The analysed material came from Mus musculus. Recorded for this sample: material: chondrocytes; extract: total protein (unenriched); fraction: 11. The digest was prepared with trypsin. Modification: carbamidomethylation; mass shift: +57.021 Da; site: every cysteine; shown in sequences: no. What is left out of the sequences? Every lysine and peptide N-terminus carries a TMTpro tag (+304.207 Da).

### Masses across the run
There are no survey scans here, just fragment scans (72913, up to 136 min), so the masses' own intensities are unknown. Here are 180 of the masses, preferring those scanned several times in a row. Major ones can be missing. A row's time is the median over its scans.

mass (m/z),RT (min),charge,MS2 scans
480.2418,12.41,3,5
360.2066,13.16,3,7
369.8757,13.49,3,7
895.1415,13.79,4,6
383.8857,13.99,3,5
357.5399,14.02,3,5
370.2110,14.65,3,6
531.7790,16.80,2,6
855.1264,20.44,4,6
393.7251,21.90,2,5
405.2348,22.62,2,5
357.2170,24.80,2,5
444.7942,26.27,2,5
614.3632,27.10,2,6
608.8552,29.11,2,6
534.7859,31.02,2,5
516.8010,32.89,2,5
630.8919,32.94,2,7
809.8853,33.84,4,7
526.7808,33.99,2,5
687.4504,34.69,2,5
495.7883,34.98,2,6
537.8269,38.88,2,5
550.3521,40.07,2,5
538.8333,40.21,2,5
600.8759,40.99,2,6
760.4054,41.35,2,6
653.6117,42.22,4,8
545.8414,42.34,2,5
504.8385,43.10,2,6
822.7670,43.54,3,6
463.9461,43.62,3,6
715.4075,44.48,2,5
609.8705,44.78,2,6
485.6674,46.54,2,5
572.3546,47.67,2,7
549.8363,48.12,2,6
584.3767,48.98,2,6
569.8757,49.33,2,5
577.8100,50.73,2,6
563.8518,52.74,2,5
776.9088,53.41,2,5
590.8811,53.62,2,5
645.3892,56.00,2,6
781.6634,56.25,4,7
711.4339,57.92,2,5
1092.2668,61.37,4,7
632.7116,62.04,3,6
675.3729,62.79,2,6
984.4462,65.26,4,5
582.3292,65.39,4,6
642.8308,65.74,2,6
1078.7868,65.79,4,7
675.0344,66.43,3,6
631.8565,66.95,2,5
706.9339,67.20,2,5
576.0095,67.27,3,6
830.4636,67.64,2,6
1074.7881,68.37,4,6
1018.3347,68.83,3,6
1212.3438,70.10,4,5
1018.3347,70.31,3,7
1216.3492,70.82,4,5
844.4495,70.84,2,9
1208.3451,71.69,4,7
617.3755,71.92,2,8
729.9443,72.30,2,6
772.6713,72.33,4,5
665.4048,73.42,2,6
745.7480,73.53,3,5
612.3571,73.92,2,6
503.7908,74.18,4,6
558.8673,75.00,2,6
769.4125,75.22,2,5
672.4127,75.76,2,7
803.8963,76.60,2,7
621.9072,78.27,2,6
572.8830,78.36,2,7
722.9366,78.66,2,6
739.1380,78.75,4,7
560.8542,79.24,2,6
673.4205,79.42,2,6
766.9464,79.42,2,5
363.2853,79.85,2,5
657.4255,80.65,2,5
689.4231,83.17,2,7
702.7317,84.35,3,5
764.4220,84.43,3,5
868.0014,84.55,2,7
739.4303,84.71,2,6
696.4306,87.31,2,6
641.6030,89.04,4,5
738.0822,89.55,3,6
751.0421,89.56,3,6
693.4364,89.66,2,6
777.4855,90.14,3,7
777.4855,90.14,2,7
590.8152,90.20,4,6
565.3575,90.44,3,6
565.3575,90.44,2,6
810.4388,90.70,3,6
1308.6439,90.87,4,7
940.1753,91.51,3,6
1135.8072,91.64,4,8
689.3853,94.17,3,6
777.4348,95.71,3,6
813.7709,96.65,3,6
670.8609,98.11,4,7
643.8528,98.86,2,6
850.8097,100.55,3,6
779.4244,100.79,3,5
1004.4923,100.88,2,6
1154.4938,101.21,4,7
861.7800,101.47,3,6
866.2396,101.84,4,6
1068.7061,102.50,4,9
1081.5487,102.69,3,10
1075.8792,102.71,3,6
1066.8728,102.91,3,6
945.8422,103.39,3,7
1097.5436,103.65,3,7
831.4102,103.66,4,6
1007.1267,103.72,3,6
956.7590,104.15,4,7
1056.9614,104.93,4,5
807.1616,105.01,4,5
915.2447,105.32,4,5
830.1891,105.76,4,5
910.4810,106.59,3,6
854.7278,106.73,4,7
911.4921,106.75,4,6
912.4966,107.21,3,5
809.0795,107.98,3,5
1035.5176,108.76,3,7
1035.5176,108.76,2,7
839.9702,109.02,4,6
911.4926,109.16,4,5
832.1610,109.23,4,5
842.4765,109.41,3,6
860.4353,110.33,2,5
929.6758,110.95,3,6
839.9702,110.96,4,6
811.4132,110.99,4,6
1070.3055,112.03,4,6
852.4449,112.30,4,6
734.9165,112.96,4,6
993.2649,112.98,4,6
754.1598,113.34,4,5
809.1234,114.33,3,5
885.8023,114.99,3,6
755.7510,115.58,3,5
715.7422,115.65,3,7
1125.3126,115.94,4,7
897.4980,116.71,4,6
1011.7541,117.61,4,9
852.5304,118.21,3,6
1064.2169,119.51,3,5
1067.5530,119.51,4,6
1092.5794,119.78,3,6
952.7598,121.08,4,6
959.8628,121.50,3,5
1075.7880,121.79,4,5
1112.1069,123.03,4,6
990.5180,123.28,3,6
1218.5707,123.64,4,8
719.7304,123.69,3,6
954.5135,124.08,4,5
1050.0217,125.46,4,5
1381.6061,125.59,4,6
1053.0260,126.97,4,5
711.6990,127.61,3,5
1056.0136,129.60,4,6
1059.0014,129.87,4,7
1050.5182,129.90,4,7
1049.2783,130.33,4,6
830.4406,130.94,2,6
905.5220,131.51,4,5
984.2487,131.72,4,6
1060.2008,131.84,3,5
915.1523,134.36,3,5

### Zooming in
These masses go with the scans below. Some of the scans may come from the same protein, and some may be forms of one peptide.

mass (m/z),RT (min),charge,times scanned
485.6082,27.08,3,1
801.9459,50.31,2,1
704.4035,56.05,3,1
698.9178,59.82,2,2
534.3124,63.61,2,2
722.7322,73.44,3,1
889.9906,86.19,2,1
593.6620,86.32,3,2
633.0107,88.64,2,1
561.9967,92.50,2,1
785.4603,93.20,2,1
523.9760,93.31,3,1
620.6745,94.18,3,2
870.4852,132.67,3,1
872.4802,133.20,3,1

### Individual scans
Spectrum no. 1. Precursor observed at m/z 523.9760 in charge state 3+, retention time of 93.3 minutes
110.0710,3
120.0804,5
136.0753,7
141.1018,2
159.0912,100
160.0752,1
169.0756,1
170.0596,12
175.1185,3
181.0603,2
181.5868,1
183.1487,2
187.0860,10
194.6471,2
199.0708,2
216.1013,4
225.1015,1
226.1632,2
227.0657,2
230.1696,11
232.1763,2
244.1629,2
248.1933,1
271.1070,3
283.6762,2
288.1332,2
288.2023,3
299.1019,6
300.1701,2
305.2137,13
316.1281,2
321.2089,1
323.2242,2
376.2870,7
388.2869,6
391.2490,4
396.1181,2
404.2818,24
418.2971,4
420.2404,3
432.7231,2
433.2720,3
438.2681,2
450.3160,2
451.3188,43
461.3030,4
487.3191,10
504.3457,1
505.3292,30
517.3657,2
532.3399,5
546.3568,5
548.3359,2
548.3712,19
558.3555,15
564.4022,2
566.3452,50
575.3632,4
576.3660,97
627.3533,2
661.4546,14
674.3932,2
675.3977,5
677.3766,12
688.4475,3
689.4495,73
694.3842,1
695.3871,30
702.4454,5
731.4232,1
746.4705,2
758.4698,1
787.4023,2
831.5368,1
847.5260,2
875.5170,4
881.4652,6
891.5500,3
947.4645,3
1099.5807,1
Putative IDs:
#1 VTALWEDK	99%
Assigned peaks: 159.0912 (immonium W) | 226.1632 (y1²⁺) | 283.6762 (y2²⁺) | 288.1332 (internal WE-CO) | 300.1701 (internal LW) | 305.2137 (cleaved tag) | 316.1281 (internal WE) | 376.2870 (a1) | 404.2818 (b1) | 432.7231 (y4-NH3²⁺) | 451.3188 (y1) | 487.3191 (b2-H2O) | 505.3292 (b2) | 548.3359 (y2-H2O) | 548.3712 (a3) | 558.3555 (b3-H2O) | 566.3452 (y2) | 576.3660 (b3) | 661.4546 (a4) | 677.3766 (y3-H2O) | 689.4495 (b4) | 695.3871 (y3) | 881.4652 (y4)

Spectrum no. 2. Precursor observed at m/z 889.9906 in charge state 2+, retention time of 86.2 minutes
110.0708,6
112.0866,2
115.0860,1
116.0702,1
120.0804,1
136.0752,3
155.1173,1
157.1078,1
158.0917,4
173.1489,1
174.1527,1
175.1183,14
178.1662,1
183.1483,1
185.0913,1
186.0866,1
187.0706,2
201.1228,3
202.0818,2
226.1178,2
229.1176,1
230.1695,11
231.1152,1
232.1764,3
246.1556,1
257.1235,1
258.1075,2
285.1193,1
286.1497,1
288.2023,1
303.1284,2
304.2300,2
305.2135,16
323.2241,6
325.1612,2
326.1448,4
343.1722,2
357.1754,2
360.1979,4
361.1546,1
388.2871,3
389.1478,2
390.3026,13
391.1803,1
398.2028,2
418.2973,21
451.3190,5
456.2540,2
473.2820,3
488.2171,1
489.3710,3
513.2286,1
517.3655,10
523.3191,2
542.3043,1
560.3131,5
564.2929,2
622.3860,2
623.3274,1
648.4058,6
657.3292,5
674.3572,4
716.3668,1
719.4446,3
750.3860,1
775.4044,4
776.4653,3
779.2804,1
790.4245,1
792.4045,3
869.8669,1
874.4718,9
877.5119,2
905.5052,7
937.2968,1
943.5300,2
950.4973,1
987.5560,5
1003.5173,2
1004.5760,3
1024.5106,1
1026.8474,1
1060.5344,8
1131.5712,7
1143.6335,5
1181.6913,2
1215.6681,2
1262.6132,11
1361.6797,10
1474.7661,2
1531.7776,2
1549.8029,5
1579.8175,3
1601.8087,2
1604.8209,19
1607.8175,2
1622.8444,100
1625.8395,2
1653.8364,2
Putative IDs:
#1 LVMAGEVTNSLGQR	99%
Assigned peaks: 112.0866 (immonium R-NH3) | 157.1078 (y1-H2O) | 158.0917 (y1-NH3) | 175.1183 (y1) | 258.1075 (internal AGE) | 285.1193 (internal TNS-H2O) | 286.1497 (y2-NH3) | 303.1284 (internal TNS) | 305.2135 (cleaved tag) | 343.1722 (y3-NH3) | 357.1754 (internal AGEV) | 360.1979 (y3) | 389.1478 (internal MAGE) | 390.3026 (a1) | 418.2973 (b1) | 456.2540 (y4-NH3) | 473.2820 (y4) | 489.3710 (a2) | 517.3655 (b2) | 542.3043 (y5-H2O) | 560.3131 (y5) | 648.4058 (b3) | 657.3292 (y6-NH3) | 674.3572 (y6) | 719.4446 (b4) | 775.4044 (y7) | 776.4653 (b5) | 874.4718 (y8) | 877.5119 (a6) | 905.5052 (b6) | 1003.5173 (y9) | 1004.5760 (b7) | 1060.5344 (y10) | 1131.5712 (y11) | 1262.6132 (y12) | 1361.6797 (y13)

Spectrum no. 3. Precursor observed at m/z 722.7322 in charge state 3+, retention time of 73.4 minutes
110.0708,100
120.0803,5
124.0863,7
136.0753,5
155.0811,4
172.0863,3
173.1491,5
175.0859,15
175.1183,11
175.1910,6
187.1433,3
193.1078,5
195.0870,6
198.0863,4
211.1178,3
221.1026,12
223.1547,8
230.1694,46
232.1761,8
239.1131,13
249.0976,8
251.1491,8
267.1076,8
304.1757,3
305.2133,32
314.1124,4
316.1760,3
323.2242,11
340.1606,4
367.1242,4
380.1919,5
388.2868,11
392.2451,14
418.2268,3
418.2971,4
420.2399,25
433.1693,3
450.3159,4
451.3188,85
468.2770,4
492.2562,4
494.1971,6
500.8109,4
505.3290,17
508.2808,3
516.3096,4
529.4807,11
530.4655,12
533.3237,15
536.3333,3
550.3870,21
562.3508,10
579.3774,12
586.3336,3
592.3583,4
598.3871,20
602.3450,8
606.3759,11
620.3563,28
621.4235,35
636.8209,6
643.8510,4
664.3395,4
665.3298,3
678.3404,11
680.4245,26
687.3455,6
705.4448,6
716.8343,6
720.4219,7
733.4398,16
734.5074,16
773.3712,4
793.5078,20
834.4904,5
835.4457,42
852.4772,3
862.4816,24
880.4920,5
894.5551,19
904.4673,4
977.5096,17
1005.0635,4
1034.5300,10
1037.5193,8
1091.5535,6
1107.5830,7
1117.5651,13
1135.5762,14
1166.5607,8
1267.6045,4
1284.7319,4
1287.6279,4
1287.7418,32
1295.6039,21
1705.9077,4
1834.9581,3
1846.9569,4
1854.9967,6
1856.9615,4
Putative IDs:
#1 DLSLEN[+0.9840]GTHTLTQK	99%
Assigned peaks: 110.0708 (immonium H) | 211.1178 (internal TH-CO) | 221.1026 (internal TH-H2O) | 239.1131 (internal TH) | 305.2133 (cleaved tag) | 340.1606 (internal THT) | 392.2451 (a1) | 420.2399 (b1) | 451.3188 (y1) | 505.3290 (a2) | 516.3096 (y6²⁺) | 533.3237 (b2) | 562.3508 (y2-NH3) | 579.3774 (y2) | 586.3336 (y8-H2O²⁺) | 592.3583 (a3) | 602.3450 (b3-H2O) | 620.3563 (b3) | 636.8209 (b9²⁺) | 643.8510 (y9-H2O²⁺) | 678.3404 (b10-H2O²⁺) | 680.4245 (y3) | 687.3455 (b10²⁺) | 705.4448 (a4) | 733.4398 (b4) | 793.5078 (y4) | 834.4904 (a5) | 862.4816 (b5) | 894.5551 (y5) | 977.5096 (b6) | 1034.5300 (b7) | 1107.5830 (a8) | 1117.5651 (b8-H2O) | 1135.5762 (b8)

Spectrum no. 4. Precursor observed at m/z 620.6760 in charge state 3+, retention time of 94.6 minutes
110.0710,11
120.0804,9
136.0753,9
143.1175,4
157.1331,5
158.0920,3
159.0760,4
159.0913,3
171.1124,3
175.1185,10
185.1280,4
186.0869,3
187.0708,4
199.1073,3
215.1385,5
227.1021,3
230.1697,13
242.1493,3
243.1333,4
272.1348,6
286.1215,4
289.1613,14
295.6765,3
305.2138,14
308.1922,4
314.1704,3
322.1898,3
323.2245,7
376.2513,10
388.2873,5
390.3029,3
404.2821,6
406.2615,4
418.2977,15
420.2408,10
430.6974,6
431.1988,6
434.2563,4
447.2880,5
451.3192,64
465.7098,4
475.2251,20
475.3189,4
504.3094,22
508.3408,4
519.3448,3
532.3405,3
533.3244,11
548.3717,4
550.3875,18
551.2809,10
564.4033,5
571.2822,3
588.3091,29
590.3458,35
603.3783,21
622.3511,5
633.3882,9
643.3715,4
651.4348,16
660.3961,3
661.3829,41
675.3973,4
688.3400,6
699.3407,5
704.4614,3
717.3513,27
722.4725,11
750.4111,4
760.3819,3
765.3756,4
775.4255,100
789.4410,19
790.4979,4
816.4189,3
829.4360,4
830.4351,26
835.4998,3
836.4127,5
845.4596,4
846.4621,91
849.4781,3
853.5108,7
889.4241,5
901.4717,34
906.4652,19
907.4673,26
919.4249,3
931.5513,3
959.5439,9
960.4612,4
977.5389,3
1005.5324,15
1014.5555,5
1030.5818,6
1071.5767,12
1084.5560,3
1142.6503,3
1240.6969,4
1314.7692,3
Putative IDs:
#1 LDGAQGLALEIGENR	99%
Assigned peaks: 143.1175 (internal GL-CO) | 157.1331 (internal LA-CO) | 158.0920 (y1-NH3) | 159.0760 (internal GE-CO) | 171.1124 (internal GL) | 175.1185 (y1) | 185.1280 (internal LA) | 186.0869 (internal QG) | 187.0708 (internal GE) | 215.1385 (internal LE-CO) | 242.1493 (internal GLA) | 243.1333 (internal LE) | 272.1348 (y2-NH3) | 289.1613 (y2) | 305.2138 (cleaved tag) | 314.1704 (internal ALE) | 390.3029 (a1) | 418.2977 (b1) | 475.2251 (y4) | 533.3244 (b2) | 571.2822 (y5-NH3) | 588.3091 (y5) | 590.3458 (b3) | 633.3882 (a4) | 643.3715 (b4-H2O) | 661.3829 (b4) | 699.3407 (y6-H2O) | 717.3513 (y6) | 789.4410 (b5) | 829.4360 (b6-NH3) | 830.4351 (y7) | 846.4621 (b6) | 901.4717 (y8) | 931.5513 (a7) | 959.5439 (b7) | 1014.5555 (y9) | 1030.5818 (b8) | 1071.5767 (y10)

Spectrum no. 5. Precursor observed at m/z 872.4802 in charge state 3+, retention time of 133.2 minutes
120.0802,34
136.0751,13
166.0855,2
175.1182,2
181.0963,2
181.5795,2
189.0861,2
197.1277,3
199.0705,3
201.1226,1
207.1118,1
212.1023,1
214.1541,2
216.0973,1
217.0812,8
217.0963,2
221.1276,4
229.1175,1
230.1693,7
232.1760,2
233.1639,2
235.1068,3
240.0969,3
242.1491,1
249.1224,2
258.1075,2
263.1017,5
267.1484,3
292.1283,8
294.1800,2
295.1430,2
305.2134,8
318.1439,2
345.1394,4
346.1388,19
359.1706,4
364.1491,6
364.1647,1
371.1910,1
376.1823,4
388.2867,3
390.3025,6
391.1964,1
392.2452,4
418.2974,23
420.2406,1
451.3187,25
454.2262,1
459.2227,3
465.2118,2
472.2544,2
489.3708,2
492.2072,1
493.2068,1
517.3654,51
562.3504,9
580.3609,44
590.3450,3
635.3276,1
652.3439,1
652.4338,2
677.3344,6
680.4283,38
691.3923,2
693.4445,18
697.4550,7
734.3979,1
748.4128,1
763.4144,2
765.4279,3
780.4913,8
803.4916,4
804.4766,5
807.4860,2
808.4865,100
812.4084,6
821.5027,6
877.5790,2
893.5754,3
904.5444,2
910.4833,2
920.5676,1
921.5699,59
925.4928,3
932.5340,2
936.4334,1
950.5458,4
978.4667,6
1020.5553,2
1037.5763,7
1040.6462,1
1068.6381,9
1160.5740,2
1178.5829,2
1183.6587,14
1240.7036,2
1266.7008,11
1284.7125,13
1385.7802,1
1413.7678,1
Putative IDs:
#1 LVYQIFDTFFSEQIEK	99%
Assigned peaks: 120.0802 (immonium F) | 136.0751 (immonium Y) | 189.0861 (internal DT-CO) | 199.0705 (internal DT-H2O) | 207.1118 (internal FS-CO) | 214.1541 (internal QI-CO) | 217.0812 (internal DT) | 217.0963 (internal FS-H2O) | 221.1276 (internal TF-CO) | 235.1068 (internal FS) | 240.0969 (internal EQ-H2O) | 242.1491 (internal QI) | 249.1224 (internal TF) | 258.1075 (internal EQ) | 263.1017 (internal FD) | 267.1484 (internal FF-CO) | 292.1283 (internal YQ) | 295.1430 (internal FF) | 305.2134 (cleaved tag) | 345.1394 (internal SEQ) | 346.1388 (internal FDT-H2O) | 364.1491 (internal FDT) | 371.1910 (internal EQI) | 390.3025 (a1) | 391.1964 (internal VYQ) | 418.2974 (b1) | 451.3187 (y1) | 489.3708 (a2) | 492.2072 (internal FSEQ) | 517.3654 (b2) | 562.3504 (y2-H2O) | 580.3609 (y2) | 652.4338 (a3) | 680.4283 (b3) | 693.4445 (y3) | 780.4913 (a4) | 803.4916 (y4-H2O) | 804.4766 (y4-NH3) | 808.4865 (b4) | 821.5027 (y4) | 893.5754 (a5) | 904.5444 (b5-NH3) | 921.5699 (b5) | 932.5340 (y5-H2O) | 950.5458 (y5) | 1020.5553 (y6-NH3) | 1037.5763 (y6) | 1040.6462 (a6) | 1068.6381 (b6) | 1183.6587 (b7) | 1266.7008 (b8-H2O) | 1284.7125 (b8) | 1413.7678 (b9-H2O)

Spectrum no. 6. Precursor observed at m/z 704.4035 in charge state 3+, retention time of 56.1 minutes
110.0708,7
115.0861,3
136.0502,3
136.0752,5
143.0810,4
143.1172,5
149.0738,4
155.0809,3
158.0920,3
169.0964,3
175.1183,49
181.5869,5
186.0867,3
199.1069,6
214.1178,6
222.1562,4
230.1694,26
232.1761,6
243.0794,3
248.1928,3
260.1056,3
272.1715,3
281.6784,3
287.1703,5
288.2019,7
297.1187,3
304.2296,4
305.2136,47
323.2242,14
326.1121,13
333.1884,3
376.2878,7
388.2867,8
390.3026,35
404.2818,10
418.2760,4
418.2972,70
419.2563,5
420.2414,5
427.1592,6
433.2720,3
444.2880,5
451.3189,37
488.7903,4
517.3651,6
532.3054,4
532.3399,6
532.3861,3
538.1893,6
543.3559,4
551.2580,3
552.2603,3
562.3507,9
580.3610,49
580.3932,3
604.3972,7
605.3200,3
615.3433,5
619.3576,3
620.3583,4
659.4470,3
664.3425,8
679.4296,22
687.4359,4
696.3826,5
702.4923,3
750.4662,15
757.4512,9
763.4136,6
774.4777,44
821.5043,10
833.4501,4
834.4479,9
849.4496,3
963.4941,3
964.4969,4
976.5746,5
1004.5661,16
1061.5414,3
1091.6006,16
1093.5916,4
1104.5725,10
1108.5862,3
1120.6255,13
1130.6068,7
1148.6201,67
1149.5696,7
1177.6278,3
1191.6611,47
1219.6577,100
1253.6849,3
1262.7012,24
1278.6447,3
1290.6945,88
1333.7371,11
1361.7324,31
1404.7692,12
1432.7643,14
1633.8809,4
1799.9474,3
Putative IDs:
#1 RVVDTESGAAAAVEK	99%
Assigned peaks: 115.0861 (internal AA-CO) | 143.0810 (internal AA) | 214.1178 (internal AAA) | 281.6784 (y2-H2O²⁺) | 305.2136 (cleaved tag) | 451.3189 (y1) | 532.3861 (a2) | 543.3559 (b2-NH3) | 562.3507 (y2-H2O) | 580.3610 (y2) | 659.4470 (b3) | 679.4296 (y3) | 750.4662 (y4) | 757.4512 (b4-NH3) | 774.4777 (b4) | 821.5043 (y5) | 976.5746 (a6) | 1004.5661 (b6) | 1091.6006 (b7) | 1120.6255 (a8) | 1130.6068 (b8-H2O) | 1148.6201 (b8) | 1191.6611 (a9) | 1219.6577 (b9) | 1262.7012 (a10) | 1290.6945 (b10) | 1333.7371 (a11) | 1361.7324 (b11) | 1404.7692 (a12) | 1432.7643 (b12)

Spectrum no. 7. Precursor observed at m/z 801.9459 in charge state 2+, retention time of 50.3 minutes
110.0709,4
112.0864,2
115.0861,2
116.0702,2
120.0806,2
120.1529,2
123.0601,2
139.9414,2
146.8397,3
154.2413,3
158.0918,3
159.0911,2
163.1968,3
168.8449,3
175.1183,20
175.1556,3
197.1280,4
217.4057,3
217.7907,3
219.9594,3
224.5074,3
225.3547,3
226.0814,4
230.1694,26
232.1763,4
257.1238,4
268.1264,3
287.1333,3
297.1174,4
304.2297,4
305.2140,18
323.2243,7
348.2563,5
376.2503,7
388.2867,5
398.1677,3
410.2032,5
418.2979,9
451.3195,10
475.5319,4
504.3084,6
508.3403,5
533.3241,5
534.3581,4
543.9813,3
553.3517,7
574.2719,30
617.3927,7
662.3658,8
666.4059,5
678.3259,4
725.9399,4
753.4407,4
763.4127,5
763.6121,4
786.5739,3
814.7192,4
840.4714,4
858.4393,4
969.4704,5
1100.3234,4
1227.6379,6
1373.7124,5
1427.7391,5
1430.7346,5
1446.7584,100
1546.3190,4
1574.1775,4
Putative IDs:
#1 LDETSSGTGK	90%
Assigned peaks: 305.2140 (cleaved tag) | 418.2979 (b1) | 451.3195 (y1) | 508.3403 (y2) | 533.3241 (b2) | 662.3658 (b3) | 666.4059 (y4) | 753.4407 (y5) | 763.4127 (b4) | 840.4714 (y6)

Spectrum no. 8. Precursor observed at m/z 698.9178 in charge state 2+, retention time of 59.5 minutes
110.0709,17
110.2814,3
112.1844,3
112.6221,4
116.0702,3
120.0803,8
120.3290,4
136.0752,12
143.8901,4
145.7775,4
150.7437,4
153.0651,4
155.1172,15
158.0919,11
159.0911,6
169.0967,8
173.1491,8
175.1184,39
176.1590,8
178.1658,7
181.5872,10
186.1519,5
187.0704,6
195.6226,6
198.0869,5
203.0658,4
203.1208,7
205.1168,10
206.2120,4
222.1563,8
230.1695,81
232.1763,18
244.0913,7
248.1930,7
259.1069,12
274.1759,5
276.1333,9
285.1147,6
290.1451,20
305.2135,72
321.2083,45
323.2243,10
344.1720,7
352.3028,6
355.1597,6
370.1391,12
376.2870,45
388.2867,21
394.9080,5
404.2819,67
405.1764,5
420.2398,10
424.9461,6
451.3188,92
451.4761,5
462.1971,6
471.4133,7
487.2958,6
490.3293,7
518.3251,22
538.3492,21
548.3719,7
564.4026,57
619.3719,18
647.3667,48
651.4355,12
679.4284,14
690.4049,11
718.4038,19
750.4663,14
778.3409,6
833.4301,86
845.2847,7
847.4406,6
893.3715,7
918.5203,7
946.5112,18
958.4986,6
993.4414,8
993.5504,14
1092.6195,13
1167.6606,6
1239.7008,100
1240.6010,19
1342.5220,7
Putative IDs:
#1 VNEADIK	99%
Assigned peaks: 305.2135 (cleaved tag) | 376.2870 (a1) | 404.2819 (b1) | 451.3188 (y1) | 490.3293 (a2) | 518.3251 (b2) | 564.4026 (y2) | 619.3719 (a3) | 647.3667 (b3) | 679.4284 (y3) | 690.4049 (prec-NH3²⁺) | 718.4038 (b4) | 750.4663 (y4) | 833.4301 (b5) | 918.5203 (a6) | 946.5112 (b6) | 993.5504 (y6)

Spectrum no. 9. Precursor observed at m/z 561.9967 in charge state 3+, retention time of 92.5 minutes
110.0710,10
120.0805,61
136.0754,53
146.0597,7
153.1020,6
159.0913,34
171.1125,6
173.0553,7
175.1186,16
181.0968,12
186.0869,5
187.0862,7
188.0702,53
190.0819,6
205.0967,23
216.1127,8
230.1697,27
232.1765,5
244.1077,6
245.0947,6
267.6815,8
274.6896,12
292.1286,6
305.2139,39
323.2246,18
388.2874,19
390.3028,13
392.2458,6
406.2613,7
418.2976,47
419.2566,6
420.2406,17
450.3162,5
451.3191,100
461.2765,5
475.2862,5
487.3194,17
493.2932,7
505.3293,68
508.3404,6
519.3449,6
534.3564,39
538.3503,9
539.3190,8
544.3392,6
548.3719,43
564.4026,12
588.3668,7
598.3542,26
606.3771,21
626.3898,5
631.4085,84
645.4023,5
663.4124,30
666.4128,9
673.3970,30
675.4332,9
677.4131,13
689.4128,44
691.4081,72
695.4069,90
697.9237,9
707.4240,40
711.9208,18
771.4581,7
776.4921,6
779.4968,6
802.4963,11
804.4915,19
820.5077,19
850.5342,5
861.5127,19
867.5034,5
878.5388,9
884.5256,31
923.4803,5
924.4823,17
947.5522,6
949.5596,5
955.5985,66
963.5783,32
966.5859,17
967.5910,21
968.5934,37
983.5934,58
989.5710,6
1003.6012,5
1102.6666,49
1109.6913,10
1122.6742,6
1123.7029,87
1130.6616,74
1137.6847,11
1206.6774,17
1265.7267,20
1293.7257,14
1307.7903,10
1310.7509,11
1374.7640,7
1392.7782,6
Putative IDs:
#1 ISWLGQPM[+15.9949]K	99%
Assigned peaks: 159.0913 (immonium W) | 305.2139 (cleaved tag) | 390.3028 (a1) | 418.2976 (b1) | 451.3191 (y1) | 487.3194 (b2-H2O) | 505.3293 (b2) | 534.3564 (y2-CH4SO) | 598.3542 (y2) | 631.4085 (y3-CH4SO) | 663.4124 (a3) | 673.3970 (b3-H2O) | 691.4081 (b3) | 695.4069 (y3) | 776.4921 (a4) | 804.4915 (b4) | 861.5127 (b5) | 989.5710 (b6)

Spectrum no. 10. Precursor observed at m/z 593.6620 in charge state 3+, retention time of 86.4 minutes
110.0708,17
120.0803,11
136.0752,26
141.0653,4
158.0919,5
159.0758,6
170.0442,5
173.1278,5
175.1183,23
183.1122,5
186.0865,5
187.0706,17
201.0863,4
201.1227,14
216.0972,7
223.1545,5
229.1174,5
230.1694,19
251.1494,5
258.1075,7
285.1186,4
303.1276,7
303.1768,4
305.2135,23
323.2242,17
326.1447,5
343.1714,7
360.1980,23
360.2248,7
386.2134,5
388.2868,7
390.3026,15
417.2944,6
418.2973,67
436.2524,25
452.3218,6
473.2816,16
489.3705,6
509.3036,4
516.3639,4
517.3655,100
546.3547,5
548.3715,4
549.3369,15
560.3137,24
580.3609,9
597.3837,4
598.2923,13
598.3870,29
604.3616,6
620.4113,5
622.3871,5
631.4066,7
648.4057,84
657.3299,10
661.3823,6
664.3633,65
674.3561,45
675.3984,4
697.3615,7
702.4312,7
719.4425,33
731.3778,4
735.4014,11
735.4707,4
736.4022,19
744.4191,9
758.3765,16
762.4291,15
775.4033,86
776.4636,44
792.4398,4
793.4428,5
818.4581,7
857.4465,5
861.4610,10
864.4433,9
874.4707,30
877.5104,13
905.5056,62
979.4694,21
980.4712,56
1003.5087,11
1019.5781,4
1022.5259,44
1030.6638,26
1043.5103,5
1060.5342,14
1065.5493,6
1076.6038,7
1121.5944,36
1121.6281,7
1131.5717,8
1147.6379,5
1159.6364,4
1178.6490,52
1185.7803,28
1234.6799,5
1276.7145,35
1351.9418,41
The same neutral mass as scan 2, at another charge and at about the same time. The peaks in common include scan 2's y4, y5, y6, y7, y8, y9, y10 and y11.
Putative IDs:
#1 LVMAGEVTNSLGQR	99%
Assigned peaks: 158.0919 (y1-NH3) | 159.0758 (internal GE-CO) | 173.1278 (internal VT-CO) | 175.1183 (y1) | 183.1122 (internal VT-H2O) | 186.0865 (internal GQ) | 187.0706 (internal GE) | 201.1227 (internal VT) | 216.0972 (internal TN) | 229.1174 (internal EV) | 258.1075 (internal AGE) | 285.1186 (internal TNS-H2O) | 303.1276 (internal TNS) | 303.1768 (y2) | 305.2135 (cleaved tag) | 343.1714 (y3-NH3) | 360.1980 (y3) | 390.3026 (a1) | 418.2973 (b1) | 473.2816 (y4) | 489.3705 (a2) | 517.3655 (b2) | 560.3137 (y5) | 620.4113 (a3) | 648.4057 (b3) | 657.3299 (y6-NH3) | 674.3561 (y6) | 719.4425 (b4) | 758.3765 (y7-NH3) | 775.4033 (y7) | 776.4636 (b5) | 857.4465 (y8-NH3) | 874.4707 (y8) | 877.5104 (a6) | 905.5056 (b6) | 1003.5087 (y9) | 1043.5103 (y10-NH3) | 1060.5342 (y10) | 1131.5717 (y11)

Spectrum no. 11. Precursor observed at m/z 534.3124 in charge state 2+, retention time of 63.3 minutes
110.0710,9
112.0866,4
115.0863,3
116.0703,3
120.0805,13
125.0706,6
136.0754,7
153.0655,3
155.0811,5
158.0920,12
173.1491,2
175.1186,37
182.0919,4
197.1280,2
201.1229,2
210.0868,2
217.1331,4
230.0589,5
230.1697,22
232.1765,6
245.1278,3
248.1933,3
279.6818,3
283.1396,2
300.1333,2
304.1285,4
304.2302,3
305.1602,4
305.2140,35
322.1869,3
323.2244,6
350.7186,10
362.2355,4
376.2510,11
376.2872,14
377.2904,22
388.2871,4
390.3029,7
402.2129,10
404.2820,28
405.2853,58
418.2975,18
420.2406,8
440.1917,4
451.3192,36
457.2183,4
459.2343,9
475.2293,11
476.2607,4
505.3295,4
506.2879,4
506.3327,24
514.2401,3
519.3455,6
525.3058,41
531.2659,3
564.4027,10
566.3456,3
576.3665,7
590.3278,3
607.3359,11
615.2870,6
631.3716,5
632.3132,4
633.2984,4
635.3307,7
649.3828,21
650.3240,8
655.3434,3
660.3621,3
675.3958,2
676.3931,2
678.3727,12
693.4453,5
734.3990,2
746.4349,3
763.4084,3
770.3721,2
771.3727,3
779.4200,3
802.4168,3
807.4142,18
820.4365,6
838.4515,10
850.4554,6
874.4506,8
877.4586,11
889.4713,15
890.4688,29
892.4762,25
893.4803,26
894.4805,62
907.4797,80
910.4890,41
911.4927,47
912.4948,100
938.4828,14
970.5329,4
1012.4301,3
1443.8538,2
Putative IDs:
#1 LSSGPFR	98%
Assigned peaks: 112.0866 (immonium R-NH3) | 120.0805 (immonium F) | 158.0920 (y1-NH3) | 175.1186 (y1) | 305.1602 (y2-NH3) | 305.2140 (cleaved tag) | 322.1869 (y2) | 390.3029 (a1) | 402.2129 (y3-NH3) | 418.2975 (b1) | 459.2343 (y4-NH3) | 476.2607 (y4) | 505.3295 (b2) | 525.3058 (prec-H2O²⁺) | 631.3716 (b4-H2O) | 632.3132 (y6-H2O) | 633.2984 (y6-NH3) | 649.3828 (b4) | 650.3240 (y6) | 746.4349 (b5)

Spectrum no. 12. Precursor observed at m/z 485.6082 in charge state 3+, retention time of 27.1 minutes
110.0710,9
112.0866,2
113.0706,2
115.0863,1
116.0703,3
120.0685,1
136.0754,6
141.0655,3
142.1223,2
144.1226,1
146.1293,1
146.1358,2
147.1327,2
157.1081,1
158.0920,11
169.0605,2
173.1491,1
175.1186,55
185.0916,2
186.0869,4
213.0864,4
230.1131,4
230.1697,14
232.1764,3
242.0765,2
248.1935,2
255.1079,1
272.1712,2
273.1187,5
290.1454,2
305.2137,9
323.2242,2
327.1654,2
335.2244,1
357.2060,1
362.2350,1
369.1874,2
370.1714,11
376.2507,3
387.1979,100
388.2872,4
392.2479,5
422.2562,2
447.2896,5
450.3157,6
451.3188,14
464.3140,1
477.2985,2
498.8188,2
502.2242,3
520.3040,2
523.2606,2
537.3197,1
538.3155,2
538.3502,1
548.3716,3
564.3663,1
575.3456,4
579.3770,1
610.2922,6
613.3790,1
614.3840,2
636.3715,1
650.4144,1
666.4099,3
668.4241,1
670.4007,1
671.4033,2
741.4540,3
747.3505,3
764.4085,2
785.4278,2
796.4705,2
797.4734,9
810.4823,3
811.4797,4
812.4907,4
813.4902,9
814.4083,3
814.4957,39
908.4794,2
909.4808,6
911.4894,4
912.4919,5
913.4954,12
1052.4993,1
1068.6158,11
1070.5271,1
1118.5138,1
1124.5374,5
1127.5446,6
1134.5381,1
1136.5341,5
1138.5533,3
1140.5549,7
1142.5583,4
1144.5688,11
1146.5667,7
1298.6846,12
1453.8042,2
Putative IDs:
#1 SKEDPDR	85%
Assigned peaks: 112.0866 (immonium R-NH3) | 157.1081 (y1-H2O) | 158.0920 (y1-NH3) | 175.1186 (y1) | 273.1187 (y2-NH3) | 290.1454 (y2) | 305.2137 (cleaved tag) | 369.1874 (y3-H2O) | 370.1714 (y3-NH3) | 387.1979 (y3) | 392.2479 (b1) | 477.2985 (b3²⁺) | 502.2242 (y4) | 1068.6158 (b4)
Likely interfering peptide: AAQMHSGYQR (3+, m/z 484.92): 447.2896 (b2) | 523.2606 (y4) | 575.3456 (b3) | 610.2922 (y5) | 747.3505 (y6)

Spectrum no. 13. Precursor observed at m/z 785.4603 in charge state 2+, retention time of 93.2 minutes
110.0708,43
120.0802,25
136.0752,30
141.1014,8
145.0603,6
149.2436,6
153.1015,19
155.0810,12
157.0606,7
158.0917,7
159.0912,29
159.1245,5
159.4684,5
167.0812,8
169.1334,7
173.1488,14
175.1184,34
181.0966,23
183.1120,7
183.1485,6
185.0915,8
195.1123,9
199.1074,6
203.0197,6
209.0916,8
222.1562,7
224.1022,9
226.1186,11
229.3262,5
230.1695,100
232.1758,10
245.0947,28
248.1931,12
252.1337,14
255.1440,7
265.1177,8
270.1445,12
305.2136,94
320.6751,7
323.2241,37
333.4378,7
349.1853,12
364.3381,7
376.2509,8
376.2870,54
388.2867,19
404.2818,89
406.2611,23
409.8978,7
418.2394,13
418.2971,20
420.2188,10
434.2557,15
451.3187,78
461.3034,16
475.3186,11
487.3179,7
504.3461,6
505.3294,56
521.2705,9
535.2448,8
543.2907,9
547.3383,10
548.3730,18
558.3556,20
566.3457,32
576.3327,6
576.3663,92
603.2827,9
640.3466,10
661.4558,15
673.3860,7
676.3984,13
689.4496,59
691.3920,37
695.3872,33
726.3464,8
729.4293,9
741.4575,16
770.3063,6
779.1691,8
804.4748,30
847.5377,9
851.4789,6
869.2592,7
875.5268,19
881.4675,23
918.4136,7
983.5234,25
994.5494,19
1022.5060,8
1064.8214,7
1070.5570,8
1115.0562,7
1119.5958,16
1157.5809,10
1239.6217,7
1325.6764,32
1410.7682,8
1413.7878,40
Same neutral mass as scan 1, in a different charge state and at about the same time. The peaks in common include that scan's b1, b2, b3, b4, y1, y2, y3 and y4.
Putative IDs:
#1 VTALWEDK	99%
Assigned peaks: 159.0912 (immonium W) | 305.2136 (cleaved tag) | 376.2870 (a1) | 404.2818 (b1) | 451.3187 (y1) | 487.3179 (b2-H2O) | 505.3294 (b2) | 548.3730 (a3) | 558.3556 (b3-H2O) | 566.3457 (y2) | 576.3663 (b3) | 661.4558 (a4) | 689.4496 (b4) | 695.3872 (y3) | 847.5377 (a5) | 875.5268 (b5) | 881.4675 (y4) | 994.5494 (y5) | 1119.5958 (b7)

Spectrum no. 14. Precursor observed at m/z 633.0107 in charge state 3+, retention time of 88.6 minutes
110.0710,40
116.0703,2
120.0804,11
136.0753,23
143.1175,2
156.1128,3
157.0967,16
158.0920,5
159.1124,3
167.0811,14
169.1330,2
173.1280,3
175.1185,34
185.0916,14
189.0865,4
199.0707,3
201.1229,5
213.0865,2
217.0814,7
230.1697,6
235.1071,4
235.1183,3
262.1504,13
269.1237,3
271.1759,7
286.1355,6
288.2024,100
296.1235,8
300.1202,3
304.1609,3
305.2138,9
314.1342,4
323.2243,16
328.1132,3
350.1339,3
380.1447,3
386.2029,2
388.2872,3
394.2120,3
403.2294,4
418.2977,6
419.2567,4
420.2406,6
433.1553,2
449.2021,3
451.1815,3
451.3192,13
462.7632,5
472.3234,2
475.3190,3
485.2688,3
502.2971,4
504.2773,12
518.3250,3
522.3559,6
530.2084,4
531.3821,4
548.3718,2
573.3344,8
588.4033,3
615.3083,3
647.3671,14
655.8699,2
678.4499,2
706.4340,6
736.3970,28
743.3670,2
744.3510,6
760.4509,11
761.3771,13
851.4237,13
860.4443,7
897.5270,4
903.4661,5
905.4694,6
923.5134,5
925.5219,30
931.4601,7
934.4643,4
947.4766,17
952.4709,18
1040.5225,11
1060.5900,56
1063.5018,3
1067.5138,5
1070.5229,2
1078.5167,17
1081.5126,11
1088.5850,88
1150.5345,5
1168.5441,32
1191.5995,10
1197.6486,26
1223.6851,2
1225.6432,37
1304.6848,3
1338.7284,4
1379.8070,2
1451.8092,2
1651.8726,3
Putative IDs:
#1 NVELYFSGCAK with an M+1 precursor	70%
Assigned peaks: 120.0804 (immonium F) | 136.0753 (immonium Y) | 305.2138 (cleaved tag) | 419.2567 (b1) | 451.3192 (y1) | 518.3250 (b2) | 522.3559 (y2) | 647.3671 (b3) | 760.4509 (b4) | 923.5134 (b5)

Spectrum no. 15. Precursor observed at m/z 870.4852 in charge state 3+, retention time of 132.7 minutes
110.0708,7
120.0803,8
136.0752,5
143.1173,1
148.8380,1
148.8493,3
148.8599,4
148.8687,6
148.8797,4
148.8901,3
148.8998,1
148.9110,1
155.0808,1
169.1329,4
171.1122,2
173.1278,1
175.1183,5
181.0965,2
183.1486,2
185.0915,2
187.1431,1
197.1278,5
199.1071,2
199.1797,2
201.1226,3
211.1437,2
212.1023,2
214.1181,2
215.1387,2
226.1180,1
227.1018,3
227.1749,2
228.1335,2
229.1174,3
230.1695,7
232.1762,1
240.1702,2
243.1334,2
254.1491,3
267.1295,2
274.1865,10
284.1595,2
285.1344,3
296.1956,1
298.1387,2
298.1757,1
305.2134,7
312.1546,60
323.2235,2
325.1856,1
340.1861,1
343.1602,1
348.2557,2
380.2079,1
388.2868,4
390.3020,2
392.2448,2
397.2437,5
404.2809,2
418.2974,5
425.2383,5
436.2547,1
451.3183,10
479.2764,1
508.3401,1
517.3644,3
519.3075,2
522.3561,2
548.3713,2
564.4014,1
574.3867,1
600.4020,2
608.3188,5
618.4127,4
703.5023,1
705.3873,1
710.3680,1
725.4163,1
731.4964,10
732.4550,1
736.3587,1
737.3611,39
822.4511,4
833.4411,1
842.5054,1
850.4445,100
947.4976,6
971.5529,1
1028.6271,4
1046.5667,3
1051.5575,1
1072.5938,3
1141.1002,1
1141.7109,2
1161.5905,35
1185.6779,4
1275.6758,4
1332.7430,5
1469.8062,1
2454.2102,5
Putative IDs: unidentified
A peptide near this m/z would explain some peaks: LVTLPEAIHFLTEIQVLDVR (3+, m/z 870.84): 175.1183 (y1) | 274.1865 (y2) | 517.3644 (b2) | 618.4127 (b3) | 731.4964 (b4) | 842.5054 (y7) | 971.5529 (y8) | 1028.6271 (b7) | 1072.5938 (y9) | 1141.7109 (b8) | 1185.6779 (y10) | 1469.8062 (y12)

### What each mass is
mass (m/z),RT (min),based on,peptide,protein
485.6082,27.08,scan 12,SKEDPDR,Dnmt1
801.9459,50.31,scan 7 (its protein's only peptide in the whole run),LDETSSGTGK,Cbx8 (rests on one peptide)
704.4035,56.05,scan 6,RVVDTESGAAAAVEK,Dnmt1
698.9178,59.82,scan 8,VNEADIK,Dnmt1
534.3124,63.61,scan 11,LSSGPFR,Dnmt1
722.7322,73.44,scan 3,DLSLEN[+0.9840]GTHTLTQK,Dnmt1
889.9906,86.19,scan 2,LVMAGEVTNSLGQR,Dnmt1
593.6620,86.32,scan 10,LVMAGEVTNSLGQR,Dnmt1
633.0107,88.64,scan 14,NVELYFSGCAK with an M+1 precursor (uncertain),"Dnmt1, if the peptide is right"
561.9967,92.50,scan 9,ISWLGQPM[+15.9949]K,Dnmt1
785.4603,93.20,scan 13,VTALWEDK,Dnmt1
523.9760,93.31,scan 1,VTALWEDK,Dnmt1
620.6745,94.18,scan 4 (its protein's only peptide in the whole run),LDGAQGLALEIGENR,Pih1d1 (rests on one peptide)
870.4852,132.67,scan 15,unassigned,-
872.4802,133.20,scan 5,LVYQIFDTFFSEQIEK,Dnmt1

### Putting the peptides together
- Scans 1, 2, 3, 5, 6, 8, 9, 10, 11, 12 and 13: 9 peptides of DNA (cytosine-5)-methyltransferase 1 (Dnmt1, P13864). These scans cover residues 89-102, 202-216, 254-260, 626-641, 734-742, 782-789, 1012-1018, 1200-1213 and 1360-1366 of its 1620 residues. Scan 14 may belong here too.